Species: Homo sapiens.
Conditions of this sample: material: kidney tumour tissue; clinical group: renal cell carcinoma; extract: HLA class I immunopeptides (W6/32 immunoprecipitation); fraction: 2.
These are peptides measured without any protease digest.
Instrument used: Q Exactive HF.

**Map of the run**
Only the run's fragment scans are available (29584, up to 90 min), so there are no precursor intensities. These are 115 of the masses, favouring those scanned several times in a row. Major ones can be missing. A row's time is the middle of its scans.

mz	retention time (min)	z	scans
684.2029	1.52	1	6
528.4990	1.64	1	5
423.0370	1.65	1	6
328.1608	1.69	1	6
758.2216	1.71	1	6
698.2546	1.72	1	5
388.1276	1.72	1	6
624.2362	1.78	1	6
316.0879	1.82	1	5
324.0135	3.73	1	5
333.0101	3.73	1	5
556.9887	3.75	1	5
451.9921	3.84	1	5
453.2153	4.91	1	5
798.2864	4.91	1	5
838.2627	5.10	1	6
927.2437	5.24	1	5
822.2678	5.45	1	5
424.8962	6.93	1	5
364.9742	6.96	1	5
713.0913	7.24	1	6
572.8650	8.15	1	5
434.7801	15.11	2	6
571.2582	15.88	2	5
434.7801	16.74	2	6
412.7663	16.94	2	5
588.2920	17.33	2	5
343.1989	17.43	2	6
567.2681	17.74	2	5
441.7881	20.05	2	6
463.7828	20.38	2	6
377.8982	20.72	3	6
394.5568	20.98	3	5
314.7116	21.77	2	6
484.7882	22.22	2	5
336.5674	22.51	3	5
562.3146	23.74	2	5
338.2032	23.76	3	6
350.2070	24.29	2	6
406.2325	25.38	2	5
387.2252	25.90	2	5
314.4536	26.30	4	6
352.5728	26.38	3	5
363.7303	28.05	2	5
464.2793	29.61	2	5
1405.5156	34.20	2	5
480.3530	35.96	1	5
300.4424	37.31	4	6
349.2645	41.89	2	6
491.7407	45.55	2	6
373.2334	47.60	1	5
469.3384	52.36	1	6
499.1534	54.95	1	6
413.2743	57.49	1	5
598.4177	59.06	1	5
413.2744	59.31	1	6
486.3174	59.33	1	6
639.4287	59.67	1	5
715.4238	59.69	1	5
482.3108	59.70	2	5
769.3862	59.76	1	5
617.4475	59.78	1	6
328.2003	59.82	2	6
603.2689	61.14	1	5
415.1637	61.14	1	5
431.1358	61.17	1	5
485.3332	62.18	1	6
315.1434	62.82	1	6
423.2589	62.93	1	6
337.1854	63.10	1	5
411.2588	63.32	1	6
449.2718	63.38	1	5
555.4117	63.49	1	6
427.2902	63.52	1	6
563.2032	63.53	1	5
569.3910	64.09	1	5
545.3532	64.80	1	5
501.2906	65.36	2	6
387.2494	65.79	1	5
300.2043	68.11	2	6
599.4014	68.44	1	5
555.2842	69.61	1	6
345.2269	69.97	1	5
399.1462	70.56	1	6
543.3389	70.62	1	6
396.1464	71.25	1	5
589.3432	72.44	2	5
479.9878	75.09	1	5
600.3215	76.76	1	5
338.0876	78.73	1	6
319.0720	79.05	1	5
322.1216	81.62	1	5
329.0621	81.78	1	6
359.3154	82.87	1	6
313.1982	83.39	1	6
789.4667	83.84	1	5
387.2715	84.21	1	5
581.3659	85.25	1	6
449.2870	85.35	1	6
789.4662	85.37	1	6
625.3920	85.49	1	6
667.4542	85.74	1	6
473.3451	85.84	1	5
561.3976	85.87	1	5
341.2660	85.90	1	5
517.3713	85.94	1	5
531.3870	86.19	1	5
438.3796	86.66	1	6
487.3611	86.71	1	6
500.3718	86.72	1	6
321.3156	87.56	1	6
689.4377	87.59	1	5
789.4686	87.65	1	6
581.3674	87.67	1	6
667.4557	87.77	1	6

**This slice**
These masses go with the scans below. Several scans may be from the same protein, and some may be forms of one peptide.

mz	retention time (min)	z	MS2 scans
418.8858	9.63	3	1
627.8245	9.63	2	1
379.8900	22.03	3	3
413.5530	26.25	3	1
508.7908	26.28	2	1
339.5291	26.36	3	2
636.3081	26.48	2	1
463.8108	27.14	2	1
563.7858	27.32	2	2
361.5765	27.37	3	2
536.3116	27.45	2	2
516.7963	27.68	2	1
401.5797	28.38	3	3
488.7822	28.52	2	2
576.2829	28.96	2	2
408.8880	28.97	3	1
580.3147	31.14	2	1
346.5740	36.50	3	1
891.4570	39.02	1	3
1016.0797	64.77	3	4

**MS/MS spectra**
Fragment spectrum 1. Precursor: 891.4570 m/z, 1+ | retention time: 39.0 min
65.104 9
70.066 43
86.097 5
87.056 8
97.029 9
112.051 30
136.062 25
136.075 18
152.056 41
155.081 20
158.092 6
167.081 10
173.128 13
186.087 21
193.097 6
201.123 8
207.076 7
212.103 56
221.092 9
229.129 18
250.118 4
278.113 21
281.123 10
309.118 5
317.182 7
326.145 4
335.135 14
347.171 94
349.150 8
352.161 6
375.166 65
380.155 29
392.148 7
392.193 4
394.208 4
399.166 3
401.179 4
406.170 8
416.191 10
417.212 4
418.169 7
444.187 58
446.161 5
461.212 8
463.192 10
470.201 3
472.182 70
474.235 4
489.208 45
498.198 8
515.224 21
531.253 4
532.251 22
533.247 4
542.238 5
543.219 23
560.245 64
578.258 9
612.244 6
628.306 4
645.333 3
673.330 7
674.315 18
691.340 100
Plausible peptides: {"SIPGGYNAL": "90%"}
Fragment annotation: 70.066 imm. P; 86.097 imm. L/I; 87.056 imm. N; 136.075 imm. Y; 173.128 a2; 201.123 b2; 317.182 y3; 394.208 b5-H2O; 674.315 y7-NH3; 691.340 y7

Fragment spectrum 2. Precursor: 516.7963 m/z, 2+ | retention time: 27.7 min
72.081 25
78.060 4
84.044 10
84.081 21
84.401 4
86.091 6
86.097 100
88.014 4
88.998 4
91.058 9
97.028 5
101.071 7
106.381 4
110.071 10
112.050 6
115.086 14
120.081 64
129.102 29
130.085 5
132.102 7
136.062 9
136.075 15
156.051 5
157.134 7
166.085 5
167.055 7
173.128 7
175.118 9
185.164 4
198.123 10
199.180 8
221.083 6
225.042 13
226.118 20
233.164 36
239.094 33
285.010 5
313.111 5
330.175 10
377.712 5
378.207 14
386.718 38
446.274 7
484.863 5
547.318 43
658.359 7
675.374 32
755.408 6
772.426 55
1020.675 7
Plausible peptides: {"FLPQTARSL": "99%"}
Fragment annotation: 84.044 imm. Q-NH3; 86.097 imm. L/I; 101.071 imm. Q; 120.081 imm. F; 132.102 y1; 198.123 int PQ-CO; 226.118 int PQ; 233.164 a2; 377.712 y7-H2O(2+); 378.207 y7-NH3(2+); 386.718 y7(2+); 446.274 y4; 547.318 y5; 658.359 b6; 675.374 y6; 755.408 y7-NH3; 772.426 y7

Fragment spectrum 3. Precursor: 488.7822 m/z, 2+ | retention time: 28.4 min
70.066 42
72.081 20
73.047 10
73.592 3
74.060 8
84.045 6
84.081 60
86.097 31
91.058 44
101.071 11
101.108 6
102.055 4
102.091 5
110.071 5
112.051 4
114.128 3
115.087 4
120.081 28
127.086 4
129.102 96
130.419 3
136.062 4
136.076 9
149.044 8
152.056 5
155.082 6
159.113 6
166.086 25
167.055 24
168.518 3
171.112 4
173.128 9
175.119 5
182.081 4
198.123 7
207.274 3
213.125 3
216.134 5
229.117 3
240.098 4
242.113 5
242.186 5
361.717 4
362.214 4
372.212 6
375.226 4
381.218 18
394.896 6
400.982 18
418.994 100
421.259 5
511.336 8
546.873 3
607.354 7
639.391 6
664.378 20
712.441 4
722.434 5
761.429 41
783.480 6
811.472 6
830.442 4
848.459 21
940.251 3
Plausible peptides: {"KSPGSVVFR": "99%"}
Fragment annotation: 70.066 imm. P; 72.081 imm. V; 84.081 imm. K-NH3; 101.108 a1; 120.081 imm. F; 175.119 y1; 198.123 b2-H2O; 216.134 b2; 242.113 int SPG; 372.212 y7-H2O(2+); 381.218 y7(2+); 421.259 y3; 607.354 y5; 664.378 y6; 761.429 y7; 830.442 y8-H2O; 848.459 y8

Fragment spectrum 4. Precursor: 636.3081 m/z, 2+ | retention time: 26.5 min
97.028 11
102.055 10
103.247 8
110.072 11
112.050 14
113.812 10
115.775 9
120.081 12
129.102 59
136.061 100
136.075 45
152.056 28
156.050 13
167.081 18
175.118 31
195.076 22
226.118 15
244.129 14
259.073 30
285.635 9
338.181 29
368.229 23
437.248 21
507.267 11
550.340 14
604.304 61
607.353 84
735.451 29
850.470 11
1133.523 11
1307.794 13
Plausible peptides: {"[-17.0265]-QM[+15.9949]YDKGLVYR": "99%"}
Fragment annotation: 136.075 imm. Y; 175.118 y1; 195.076 b2-CH4SO; 244.129 int DK; 259.073 b2; 338.181 y2; 368.229 y6(2+); 437.248 y3; 507.267 y8(2+); 550.340 y4; 604.304 parent-CH4SO(2+); 607.353 y5; 735.451 y6; 850.470 y7

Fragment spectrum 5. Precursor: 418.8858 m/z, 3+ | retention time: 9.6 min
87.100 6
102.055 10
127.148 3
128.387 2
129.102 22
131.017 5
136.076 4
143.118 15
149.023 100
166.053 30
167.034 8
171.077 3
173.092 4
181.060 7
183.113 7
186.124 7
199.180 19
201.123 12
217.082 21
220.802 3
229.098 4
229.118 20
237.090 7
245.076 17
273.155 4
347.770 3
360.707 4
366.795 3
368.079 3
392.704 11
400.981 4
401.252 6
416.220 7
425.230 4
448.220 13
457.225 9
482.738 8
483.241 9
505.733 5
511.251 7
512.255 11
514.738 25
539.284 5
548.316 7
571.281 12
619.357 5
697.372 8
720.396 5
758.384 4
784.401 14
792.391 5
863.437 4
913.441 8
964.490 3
Plausible peptides: {"ILDESGKKFAM[+15.9949]": "99%"}
Fragment annotation: 102.055 imm. E; 166.053 y1; 173.092 y2-CH4SO; 199.180 a2; 237.090 y2; 273.155 int SGK; 360.707 y7-CH4SO(2+); 392.704 y7(2+); 401.252 int SGKK; 425.230 y8-CH4SO(2+); 448.220 y8-H2O(2+); 457.225 y8(2+); 482.738 y9-CH4SO(2+); 483.241 y9-CH4SO(2+) 13C; 505.733 y9-H2O(2+); 512.255 y4; 514.738 y9(2+); 539.284 y10-CH4SO(2+); 571.281 y10(2+); 697.372 y6; 784.401 y7; 913.441 y8

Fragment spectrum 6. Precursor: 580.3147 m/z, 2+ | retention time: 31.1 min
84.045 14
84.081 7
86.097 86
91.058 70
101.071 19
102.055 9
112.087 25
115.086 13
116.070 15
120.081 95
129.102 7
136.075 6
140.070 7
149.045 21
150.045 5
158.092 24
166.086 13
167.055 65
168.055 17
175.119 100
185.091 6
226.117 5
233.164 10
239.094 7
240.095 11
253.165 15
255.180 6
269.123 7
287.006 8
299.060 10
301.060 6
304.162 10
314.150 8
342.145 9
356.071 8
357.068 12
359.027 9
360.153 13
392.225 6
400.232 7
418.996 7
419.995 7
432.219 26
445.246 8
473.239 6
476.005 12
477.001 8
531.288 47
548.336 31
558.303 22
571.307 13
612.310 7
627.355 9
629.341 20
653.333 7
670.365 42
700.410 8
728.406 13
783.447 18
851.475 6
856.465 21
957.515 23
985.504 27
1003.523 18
Plausible peptides: {"[-17.0265]-QTFLRVQER": "99%"}
Fragment annotation: 84.045 a1; 86.097 imm. L/I; 101.071 imm. Q; 102.055 imm. E; 112.087 imm. R-NH3; 120.081 imm. F; 158.092 y1-NH3; 175.119 y1; 185.091 a2; 304.162 y2; 342.145 b3-H2O; 360.153 b3; 392.225 y6-NH3(2+); 432.219 y3; 445.246 a4; 473.239 b4; 531.288 y4; 571.307 parent-H2O(2+); 612.310 b5-NH3; 629.341 b5; 670.365 y5-NH3; 700.410 a6; 728.406 b6; 783.447 y6-NH3; 856.465 b7; 957.515 a8; 985.504 b8

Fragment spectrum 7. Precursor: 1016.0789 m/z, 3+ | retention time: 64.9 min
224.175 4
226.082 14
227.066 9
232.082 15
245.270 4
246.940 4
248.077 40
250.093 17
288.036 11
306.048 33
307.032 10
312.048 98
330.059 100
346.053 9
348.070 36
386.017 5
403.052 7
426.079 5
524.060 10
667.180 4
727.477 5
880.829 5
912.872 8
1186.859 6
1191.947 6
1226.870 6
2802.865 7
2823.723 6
Plausible peptides: unidentified

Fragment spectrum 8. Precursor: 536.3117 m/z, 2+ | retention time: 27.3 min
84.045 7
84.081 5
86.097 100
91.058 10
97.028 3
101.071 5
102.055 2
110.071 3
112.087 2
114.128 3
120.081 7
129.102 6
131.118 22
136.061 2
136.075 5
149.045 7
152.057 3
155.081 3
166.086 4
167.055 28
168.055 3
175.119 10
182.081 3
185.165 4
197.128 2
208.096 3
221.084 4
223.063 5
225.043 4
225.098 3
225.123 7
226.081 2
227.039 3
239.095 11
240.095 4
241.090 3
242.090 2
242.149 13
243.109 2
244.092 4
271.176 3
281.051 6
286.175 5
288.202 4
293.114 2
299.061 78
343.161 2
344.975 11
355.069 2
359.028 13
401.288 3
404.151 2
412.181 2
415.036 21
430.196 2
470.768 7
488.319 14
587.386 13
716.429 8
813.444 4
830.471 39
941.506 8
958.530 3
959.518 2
Plausible peptides: {"IQNEVSILR": "99%"}
Fragment annotation: 84.045 imm. E-H2O; 86.097 imm. L/I; 101.071 imm. Q; 102.055 imm. E; 112.087 imm. R-NH3; 175.119 y1; 225.123 b2-NH3; 226.081 int NE-H2O; 242.149 b2; 243.109 int QN; 244.092 int NE; 271.176 y2-NH3; 288.202 y2; 343.161 int NEV; 401.288 y3; 470.768 y8-H2O(2+); 488.319 y4; 587.386 y5; 716.429 y6; 813.444 y7-NH3; 830.471 y7; 941.506 y8-NH3; 958.530 y8

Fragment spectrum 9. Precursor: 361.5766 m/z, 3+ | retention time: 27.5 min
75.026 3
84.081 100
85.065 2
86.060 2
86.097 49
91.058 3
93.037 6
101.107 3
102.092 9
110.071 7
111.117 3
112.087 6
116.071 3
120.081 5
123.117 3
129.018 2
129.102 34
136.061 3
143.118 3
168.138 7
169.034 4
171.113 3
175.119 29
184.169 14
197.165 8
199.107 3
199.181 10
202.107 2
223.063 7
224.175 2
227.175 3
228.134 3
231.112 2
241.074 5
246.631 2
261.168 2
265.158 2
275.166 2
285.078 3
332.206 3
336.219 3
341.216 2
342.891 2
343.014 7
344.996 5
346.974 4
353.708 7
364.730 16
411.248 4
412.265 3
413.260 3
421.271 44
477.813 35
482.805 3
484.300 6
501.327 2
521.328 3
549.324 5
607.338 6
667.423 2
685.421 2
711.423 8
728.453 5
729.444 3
Plausible peptides: {"KLLGGLAVRR": "99%"}
Fragment annotation: 84.081 imm. K-NH3; 86.097 imm. L/I; 101.107 a1; 112.087 imm. R-NH3; 175.119 y1; 224.175 b2-H2O; 228.134 int LGG; 336.219 y6(2+); 341.216 int LLGG; 364.730 y7(2+); 413.260 y3-NH3; 421.271 y8(2+); 477.813 y9(2+); 484.300 y4-NH3; 501.327 y4; 711.423 y7-NH3; 728.453 y7

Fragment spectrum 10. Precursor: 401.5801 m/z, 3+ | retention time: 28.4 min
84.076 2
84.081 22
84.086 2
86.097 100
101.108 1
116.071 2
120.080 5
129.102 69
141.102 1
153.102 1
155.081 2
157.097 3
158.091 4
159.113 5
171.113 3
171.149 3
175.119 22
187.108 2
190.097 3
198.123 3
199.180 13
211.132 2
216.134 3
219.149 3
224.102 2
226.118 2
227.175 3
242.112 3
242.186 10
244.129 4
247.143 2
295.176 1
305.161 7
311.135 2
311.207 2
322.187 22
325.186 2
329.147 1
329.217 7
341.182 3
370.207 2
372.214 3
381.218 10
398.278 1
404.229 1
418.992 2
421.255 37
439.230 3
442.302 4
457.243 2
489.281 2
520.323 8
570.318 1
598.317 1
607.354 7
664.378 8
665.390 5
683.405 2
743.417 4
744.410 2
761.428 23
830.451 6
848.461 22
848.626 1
Relative to scan 3, this peptide measures about 226.17 Da heavier. Recurring here: scan 3's y1, y3, y5, y6, y7, y7(2+) and y8. Shifted by that mass: that scan's b2 to 442.302 (b4 here).
Plausible peptides: {"ILKSPGSVVFR": "99%"}
Fragment annotation: 84.081 imm. K-NH3; 86.097 imm. L/I; 101.108 imm. K; 120.080 imm. F; 155.081 int PG; 158.091 y1-NH3; 159.113 int SV-CO; 175.119 y1; 187.108 int SV; 198.123 int KS-H2O; 199.180 a2; 211.132 y3(2+); 216.134 int KS; 219.149 int VF-CO; 224.102 int SPG-H2O; 226.118 int GSV-H2O; 227.175 b2; 242.112 int SPG; 242.186 int LK; 244.129 int GSV; 247.143 int VF; 295.176 y5-H2O(2+); 305.161 y2-NH3; 311.207 int LKS-H2O; 322.187 y2; 329.147 int SPGS; 329.217 int LKS; 341.182 int PGSV; 370.207 int KSPG; 372.214 y7-H2O(2+); 381.218 y7(2+); 404.229 y3-NH3; 421.255 y3; 442.302 b4; 520.323 y4; 607.354 y5; 664.378 y6; 665.390 b7-H2O; 683.405 b7; 743.417 y7-H2O; 761.428 y7; 830.451 y8-H2O; 848.461 y8

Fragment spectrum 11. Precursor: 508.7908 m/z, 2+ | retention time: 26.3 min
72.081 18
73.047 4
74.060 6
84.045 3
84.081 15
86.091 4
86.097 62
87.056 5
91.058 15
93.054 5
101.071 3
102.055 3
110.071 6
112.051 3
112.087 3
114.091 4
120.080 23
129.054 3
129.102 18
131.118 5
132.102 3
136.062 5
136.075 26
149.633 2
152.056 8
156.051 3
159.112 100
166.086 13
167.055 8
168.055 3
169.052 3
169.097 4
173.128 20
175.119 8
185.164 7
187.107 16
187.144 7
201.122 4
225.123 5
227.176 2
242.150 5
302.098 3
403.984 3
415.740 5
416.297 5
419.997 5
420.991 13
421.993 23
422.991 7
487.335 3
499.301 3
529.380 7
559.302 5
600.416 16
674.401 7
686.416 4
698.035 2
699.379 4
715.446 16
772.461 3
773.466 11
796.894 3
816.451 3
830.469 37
Plausible peptides: {"SVDDAIRKL": "99%"}
Fragment annotation: 72.081 imm. V; 84.081 imm. K-NH3; 86.097 imm. L/I; 112.087 imm. R-NH3; 114.091 y1-H2O; 132.102 y1; 159.112 a2; 169.097 b2-H2O; 187.107 b2; 302.098 int DDA; 415.740 y7(2+); 416.297 y3; 529.380 y4; 600.416 y5; 715.446 y6; 830.469 y7

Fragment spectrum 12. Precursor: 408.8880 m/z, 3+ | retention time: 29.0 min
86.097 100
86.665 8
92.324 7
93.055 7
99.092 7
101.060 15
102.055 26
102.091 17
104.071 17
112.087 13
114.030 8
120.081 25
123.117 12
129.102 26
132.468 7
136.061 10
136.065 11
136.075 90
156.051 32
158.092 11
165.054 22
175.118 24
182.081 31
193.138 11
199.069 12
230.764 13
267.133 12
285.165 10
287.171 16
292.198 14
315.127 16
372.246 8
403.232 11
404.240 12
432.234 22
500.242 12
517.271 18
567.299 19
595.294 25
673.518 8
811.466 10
Plausible peptides: {"RQFYINVER": "99%"}
Fragment annotation: 86.097 imm. L/I; 102.055 imm. E; 112.087 imm. R-NH3; 120.081 imm. F; 136.075 imm. Y; 158.092 y1-NH3; 175.118 y1; 285.165 b2; 403.232 y3; 404.240 a3; 432.234 b3; 500.242 y4-NH3; 517.271 y4; 567.299 a4; 595.294 b4

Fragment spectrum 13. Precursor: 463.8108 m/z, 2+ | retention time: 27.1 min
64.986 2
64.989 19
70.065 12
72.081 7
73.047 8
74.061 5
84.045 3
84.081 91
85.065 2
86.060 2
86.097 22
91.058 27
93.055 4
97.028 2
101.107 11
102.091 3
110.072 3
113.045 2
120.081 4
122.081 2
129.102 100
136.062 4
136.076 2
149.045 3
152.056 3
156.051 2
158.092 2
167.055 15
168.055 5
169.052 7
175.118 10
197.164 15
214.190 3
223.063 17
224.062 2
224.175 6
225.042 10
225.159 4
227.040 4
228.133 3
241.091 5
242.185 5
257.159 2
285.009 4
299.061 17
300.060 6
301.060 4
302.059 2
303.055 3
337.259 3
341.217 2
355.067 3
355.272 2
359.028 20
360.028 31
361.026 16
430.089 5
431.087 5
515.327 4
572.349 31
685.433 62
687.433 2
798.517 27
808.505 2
Plausible peptides: {"KLLGGLAVR": "98%"}
Fragment annotation: 72.081 imm. V; 84.081 imm. K-NH3; 86.097 imm. L/I; 101.107 a1; 158.092 y1-NH3; 175.118 y1; 214.190 a2; 224.175 b2-H2O; 225.159 b2-NH3; 228.133 int LGG; 242.185 b2; 257.159 y2-NH3; 337.259 b3-H2O; 341.217 int LLGG; 355.272 b3; 515.327 y5; 572.349 y6; 685.433 y7; 798.517 y8

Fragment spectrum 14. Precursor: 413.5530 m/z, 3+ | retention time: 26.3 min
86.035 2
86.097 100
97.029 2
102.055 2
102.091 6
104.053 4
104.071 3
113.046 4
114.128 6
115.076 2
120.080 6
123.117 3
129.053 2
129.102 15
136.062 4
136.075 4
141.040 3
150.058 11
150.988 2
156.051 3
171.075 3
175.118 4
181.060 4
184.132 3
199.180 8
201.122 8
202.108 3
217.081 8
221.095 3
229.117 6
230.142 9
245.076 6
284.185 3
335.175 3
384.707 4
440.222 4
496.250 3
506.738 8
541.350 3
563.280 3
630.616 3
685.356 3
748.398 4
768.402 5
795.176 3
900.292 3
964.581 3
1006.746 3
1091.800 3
Against scan 5, this peptide measures about 16.00 Da lighter. Moved by the same mass, divided by the ion's charge: that scan's y1 to 150.058, y2 to 221.095, y4 to 496.250, y7 to 768.402, y7(2+) to 384.707.
Plausible peptides: {"ILDESGKKFAM": "99%"}
Fragment annotation: 86.097 imm. L/I; 102.055 imm. E; 104.053 imm. M; 120.080 imm. F; 150.058 y1; 199.180 a2; 201.122 int LD-CO; 217.081 int ES; 221.095 y2; 229.117 int LD; 245.076 int DE; 384.707 y7(2+); 440.222 y8-H2O(2+); 496.250 y4; 506.738 y9(2+); 563.280 y10(2+); 768.402 y7

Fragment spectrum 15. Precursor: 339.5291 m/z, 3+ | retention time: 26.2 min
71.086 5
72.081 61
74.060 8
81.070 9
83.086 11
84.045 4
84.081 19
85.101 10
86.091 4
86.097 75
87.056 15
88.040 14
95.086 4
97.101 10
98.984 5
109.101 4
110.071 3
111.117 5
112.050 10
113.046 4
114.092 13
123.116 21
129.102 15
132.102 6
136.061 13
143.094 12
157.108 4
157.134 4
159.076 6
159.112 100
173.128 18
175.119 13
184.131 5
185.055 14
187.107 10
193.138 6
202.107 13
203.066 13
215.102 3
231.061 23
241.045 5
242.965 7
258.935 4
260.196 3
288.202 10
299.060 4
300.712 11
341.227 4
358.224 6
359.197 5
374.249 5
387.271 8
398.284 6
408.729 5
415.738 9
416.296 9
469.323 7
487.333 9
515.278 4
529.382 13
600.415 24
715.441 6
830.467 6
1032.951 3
Same neutral mass as scan 11, at another charge and at about the same time. Shared peaks include scan 11's b2, y1, y3, y4, y5, y6, y7 and y7(2+).
Plausible peptides: {"SVDDAIRKL": "99%"}
Fragment annotation: 72.081 imm. V; 84.081 imm. K-NH3; 86.097 imm. L/I; 88.040 imm. D; 114.092 y1-H2O; 132.102 y1; 159.112 a2; 187.107 b2; 203.066 int DD-CO; 215.102 int VD; 231.061 int DD; 260.196 y2; 300.712 y5(2+); 341.227 int AIR; 358.224 y6(2+); 398.284 y3-H2O; 415.738 y7(2+); 416.296 y3; 469.323 int AIRK; 529.382 y4; 600.415 y5; 715.441 y6; 830.467 y7

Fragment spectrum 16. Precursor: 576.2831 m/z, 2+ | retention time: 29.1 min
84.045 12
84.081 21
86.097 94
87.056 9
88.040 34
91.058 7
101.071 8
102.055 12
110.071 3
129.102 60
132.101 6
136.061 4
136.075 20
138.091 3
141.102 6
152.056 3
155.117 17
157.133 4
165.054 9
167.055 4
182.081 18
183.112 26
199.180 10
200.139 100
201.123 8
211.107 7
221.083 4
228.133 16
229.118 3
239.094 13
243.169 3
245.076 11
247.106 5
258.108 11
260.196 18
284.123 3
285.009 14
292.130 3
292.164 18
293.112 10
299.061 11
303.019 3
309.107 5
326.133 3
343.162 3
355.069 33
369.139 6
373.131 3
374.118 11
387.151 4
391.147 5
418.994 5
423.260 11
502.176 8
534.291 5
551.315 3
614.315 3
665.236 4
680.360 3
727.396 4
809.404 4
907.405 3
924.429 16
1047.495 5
Plausible peptides: {"NLDEEQYKL": "99%"}
Fragment annotation: 84.045 imm. E-H2O; 84.081 imm. K-NH3; 86.097 imm. L/I; 87.056 a1; 88.040 imm. D; 101.071 imm. Q; 102.055 imm. E; 132.101 y1; 136.075 imm. Y; 200.139 a2; 201.123 int LD-CO; 211.107 b2-NH3; 228.133 b2; 229.118 int LD; 243.169 y2-NH3; 245.076 int DE; 258.108 int EQ; 260.196 y2; 292.130 int QY; 292.164 int YK; 326.133 b3-NH3; 343.162 b3; 369.139 int EEQ-H2O; 374.118 int DEE; 387.151 int EEQ; 423.260 y3; 502.176 int DEEQ; 534.291 y4-NH3; 551.315 y4; 680.360 y5; 809.404 y6; 907.405 y7-NH3; 924.429 y7

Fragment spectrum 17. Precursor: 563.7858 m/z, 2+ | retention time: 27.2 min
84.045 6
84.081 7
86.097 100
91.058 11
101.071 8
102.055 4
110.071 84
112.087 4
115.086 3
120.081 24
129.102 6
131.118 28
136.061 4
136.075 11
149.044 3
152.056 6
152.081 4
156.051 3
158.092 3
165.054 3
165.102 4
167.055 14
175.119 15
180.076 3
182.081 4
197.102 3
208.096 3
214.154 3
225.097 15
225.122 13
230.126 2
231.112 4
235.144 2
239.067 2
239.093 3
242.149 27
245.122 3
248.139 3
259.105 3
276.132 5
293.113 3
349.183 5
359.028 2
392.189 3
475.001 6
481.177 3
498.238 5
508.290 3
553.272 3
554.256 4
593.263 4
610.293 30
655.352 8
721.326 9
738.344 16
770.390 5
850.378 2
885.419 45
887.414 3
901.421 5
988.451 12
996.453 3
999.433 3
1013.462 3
Plausible peptides: {"IQFQGGFSSR": "99%"}
Fragment annotation: 84.045 imm. Q-NH3; 86.097 imm. L/I; 101.071 imm. Q; 112.087 imm. R-NH3; 120.081 imm. F; 158.092 y1-NH3; 175.119 y1; 214.154 a2; 225.122 b2-NH3; 242.149 b2; 245.122 y2-NH3; 248.139 int QF-CO; 276.132 int QF; 349.183 y3; 498.238 y9-H2O(2+); 553.272 y5; 593.263 y6-NH3; 610.293 y6; 721.326 y7-NH3; 738.344 y7; 885.419 y8; 996.453 y9-NH3

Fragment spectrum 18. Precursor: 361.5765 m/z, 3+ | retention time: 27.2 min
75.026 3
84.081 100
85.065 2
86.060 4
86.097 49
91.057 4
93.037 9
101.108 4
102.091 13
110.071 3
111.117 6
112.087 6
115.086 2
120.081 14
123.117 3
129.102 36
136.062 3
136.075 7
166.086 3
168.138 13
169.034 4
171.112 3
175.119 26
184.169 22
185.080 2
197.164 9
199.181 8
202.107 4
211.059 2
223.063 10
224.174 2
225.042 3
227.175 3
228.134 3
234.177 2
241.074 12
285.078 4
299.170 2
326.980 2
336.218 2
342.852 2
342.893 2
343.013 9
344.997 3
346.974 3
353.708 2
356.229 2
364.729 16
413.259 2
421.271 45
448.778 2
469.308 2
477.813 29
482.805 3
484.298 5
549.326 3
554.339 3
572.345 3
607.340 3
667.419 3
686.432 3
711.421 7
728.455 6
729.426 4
The same precursor as scan 9 and at about the same time. The peaks in common include scan 9's y1, y6(2+), y7, y7(2+), y8(2+) and y9(2+).
Plausible peptides: {"KLLGGLAVRR": "99%"}
Fragment annotation: 84.081 imm. K-NH3; 86.097 imm. L/I; 101.108 a1; 112.087 imm. R-NH3; 175.119 y1; 224.174 b2-H2O; 228.134 int LGG; 299.170 int GGLA; 336.218 y6(2+); 364.729 y7(2+); 413.259 y3-NH3; 421.271 y8(2+); 469.308 b5; 477.813 y9(2+); 484.298 y4-NH3; 711.421 y7-NH3; 728.455 y7

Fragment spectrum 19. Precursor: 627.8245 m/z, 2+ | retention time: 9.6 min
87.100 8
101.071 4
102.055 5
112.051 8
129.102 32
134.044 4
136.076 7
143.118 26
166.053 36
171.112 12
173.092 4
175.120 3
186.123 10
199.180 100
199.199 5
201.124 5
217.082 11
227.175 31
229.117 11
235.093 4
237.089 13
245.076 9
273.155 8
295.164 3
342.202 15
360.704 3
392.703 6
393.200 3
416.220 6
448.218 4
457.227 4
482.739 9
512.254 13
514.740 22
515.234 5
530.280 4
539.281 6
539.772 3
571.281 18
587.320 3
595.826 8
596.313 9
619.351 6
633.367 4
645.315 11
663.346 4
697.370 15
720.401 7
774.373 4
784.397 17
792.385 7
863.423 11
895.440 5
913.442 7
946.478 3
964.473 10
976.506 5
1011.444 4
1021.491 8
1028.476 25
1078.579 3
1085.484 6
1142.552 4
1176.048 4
Same neutral mass as scan 5, in a different charge state and at about the same time. Shared peaks include that scan's y4, y6, y7, y7(2+), y8, y8(2+), y9(2+) and y10(2+).
Plausible peptides: {"ILDESGKKFAM[+15.9949]": "99%"}
Fragment annotation: 102.055 imm. E; 166.053 y1; 173.092 y2-CH4SO; 186.123 int GK; 199.180 a2; 201.124 int LD-CO; 217.082 int ES; 227.175 b2; 229.117 int LD; 237.089 y2; 245.076 int DE; 273.155 int SGK; 342.202 b3; 360.704 y7-CH4SO(2+); 392.703 y7(2+); 448.218 y8-H2O(2+); 457.227 y8(2+); 482.739 y9-CH4SO(2+); 512.254 y4; 514.740 y9(2+); 539.281 y10-CH4SO(2+); 571.281 y10(2+); 595.826 parent-CH4SO(2+); 633.367 y6-CH4SO; 697.370 y6; 720.401 y7-CH4SO; 784.397 y7; 895.440 y8-H2O; 913.442 y8; 964.473 y9-CH4SO; 1011.444 y9-NH3; 1028.476 y9

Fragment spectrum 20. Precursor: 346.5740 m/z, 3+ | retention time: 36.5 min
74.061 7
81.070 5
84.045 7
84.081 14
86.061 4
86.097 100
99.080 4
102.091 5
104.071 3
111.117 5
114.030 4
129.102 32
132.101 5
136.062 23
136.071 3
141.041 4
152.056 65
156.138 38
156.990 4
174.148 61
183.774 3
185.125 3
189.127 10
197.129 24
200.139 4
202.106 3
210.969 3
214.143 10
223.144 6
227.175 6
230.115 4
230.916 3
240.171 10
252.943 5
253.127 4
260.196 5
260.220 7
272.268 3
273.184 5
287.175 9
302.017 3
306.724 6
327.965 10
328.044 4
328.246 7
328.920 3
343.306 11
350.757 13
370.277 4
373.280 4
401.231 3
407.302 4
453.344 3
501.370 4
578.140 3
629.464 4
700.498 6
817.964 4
Plausible peptides: {"[-17.0265]-QLIAKKIKL": "99%"}
Fragment annotation: 84.045 a1; 84.081 imm. K-NH3; 86.097 imm. L/I; 132.101 y1; 197.129 a2; 260.196 y2; 306.724 y5-NH3(2+); 350.757 y6(2+); 370.277 int KKI; 373.280 y3; 407.302 y7(2+); 501.370 y4; 629.464 y5; 700.498 y6

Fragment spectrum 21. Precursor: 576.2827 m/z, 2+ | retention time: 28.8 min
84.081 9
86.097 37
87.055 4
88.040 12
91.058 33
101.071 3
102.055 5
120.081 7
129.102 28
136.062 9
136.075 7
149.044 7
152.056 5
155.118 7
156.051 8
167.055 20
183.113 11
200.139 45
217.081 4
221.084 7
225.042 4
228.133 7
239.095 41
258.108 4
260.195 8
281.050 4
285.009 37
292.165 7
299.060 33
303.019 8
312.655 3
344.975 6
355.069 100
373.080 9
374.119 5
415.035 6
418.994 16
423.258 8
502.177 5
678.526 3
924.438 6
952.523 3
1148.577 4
The same precursor as scan 16 and at about the same time. The peaks in common include scan 16's b2, y2, y3 and y7.
Plausible peptides: {"NLDEEQYKL": "85%"}
Fragment annotation: 84.081 imm. K-NH3; 86.097 imm. L/I; 87.055 a1; 88.040 imm. D; 101.071 imm. Q; 102.055 imm. E; 136.075 imm. Y; 200.139 a2; 228.133 b2; 260.195 y2; 374.119 int DEE; 423.258 y3; 502.177 int DEEQ; 924.438 y7

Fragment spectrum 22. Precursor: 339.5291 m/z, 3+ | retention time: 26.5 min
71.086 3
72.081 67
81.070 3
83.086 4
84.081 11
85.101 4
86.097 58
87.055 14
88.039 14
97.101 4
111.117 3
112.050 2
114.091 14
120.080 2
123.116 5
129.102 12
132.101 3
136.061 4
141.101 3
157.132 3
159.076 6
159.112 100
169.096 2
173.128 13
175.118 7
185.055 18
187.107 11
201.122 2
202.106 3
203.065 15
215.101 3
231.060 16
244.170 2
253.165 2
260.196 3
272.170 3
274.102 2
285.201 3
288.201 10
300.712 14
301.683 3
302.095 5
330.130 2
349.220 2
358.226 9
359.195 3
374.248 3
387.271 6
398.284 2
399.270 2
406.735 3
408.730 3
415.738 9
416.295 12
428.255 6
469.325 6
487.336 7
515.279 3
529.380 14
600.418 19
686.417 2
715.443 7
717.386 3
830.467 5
Same precursor as scan 15 and at about the same time. The peaks in common include that scan's y3, y4, y5, y5(2+), y6, y6(2+), y7 and y7(2+).
Plausible peptides: {"SVDDAIRKL": "99%"}
Fragment annotation: 72.081 imm. V; 84.081 imm. K-NH3; 86.097 imm. L/I; 88.039 imm. D; 114.091 y1-H2O; 132.101 y1; 159.112 a2; 169.096 b2-H2O; 187.107 b2; 203.065 int DD-CO; 215.101 int VD; 231.060 int DD; 260.196 y2; 285.201 int RK; 300.712 y5(2+); 302.095 int DDA; 330.130 int VDD; 349.220 y6-H2O(2+); 358.226 y6(2+); 398.284 y3-H2O; 399.270 y3-NH3; 406.735 y7-H2O(2+); 415.738 y7(2+); 416.295 y3; 469.325 int AIRK; 529.380 y4; 600.418 y5; 715.443 y6; 830.467 y7

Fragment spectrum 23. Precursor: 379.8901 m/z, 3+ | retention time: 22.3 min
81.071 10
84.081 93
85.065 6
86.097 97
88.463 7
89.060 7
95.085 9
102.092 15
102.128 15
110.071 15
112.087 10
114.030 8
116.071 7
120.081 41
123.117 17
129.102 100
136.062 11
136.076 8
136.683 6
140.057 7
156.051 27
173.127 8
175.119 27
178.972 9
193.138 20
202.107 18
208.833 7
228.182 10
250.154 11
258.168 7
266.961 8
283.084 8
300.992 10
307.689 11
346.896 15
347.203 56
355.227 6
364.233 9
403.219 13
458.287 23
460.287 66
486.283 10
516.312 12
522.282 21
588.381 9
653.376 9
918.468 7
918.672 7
Plausible peptides: {"RVM[+15.9949]FKITAR": "99%"}
Fragment annotation: 84.081 imm. K-NH3; 86.097 imm. L/I; 112.087 imm. R-NH3; 120.081 b2-NH3(2+); 175.119 y1; 202.107 b3(2+); 228.182 a2; 347.203 y3; 460.287 y4; 486.283 b4-CH4SO; 588.381 y5

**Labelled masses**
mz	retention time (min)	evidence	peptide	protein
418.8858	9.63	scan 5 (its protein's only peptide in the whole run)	ILDESGKKFAM[+15.9949]	PDIA4 (rests on one peptide)
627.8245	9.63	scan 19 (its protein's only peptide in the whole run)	ILDESGKKFAM[+15.9949]	PDIA4 (rests on one peptide)
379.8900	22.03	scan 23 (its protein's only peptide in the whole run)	RVM[+15.9949]FKITAR	ATP1B3 (rests on one peptide)
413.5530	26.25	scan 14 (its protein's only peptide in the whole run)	ILDESGKKFAM	PDIA4 (rests on one peptide)
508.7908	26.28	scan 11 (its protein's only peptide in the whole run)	SVDDAIRKL	EPS8L2 (rests on one peptide)
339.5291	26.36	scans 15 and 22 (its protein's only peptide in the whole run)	SVDDAIRKL	EPS8L2 (rests on one peptide)
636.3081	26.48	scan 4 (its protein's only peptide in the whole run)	[-17.0265]-QM[+15.9949]YDKGLVYR	IARS2 (rests on one peptide)
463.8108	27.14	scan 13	KLLGGLAVR	RPS3
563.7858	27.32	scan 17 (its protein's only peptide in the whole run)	IQFQGGFSSR	NR2C2AP (rests on one peptide)
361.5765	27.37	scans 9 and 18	KLLGGLAVRR	RPS3
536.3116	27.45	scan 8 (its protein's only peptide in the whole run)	IQNEVSILR	DCLK1 (rests on one peptide)
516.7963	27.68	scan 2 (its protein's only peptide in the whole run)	FLPQTARSL	UBASH3A (rests on one peptide)
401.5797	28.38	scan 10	ILKSPGSVVFR	ATP6AP2
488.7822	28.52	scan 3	KSPGSVVFR	ATP6AP2
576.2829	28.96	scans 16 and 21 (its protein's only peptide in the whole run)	NLDEEQYKL	KIAA0513 (rests on one peptide)
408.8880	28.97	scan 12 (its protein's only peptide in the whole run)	RQFYINVER	EIF4A1 (rests on one peptide)
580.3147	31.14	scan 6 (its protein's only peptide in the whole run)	[-17.0265]-QTFLRVQER	VPS72 (rests on one peptide)
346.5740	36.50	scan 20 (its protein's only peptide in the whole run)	[-17.0265]-QLIAKKIKL	SOAT1 (rests on one peptide)
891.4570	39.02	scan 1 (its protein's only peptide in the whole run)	SIPGGYNAL	UBQLN4 (or a close relative) (rests on one peptide)
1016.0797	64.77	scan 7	unassigned	-

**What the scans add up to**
- Scans 3 and 10: 2 peptides of Renin receptor (ATP6AP2, O75787). These scans cover residues 21-31 of its 350 residues.
- Scans 9, 13 and 18: 2 peptides of Small ribosomal subunit protein uS3 (RPS3, P23396). These scans cover residues 108-117 of its 243 residues.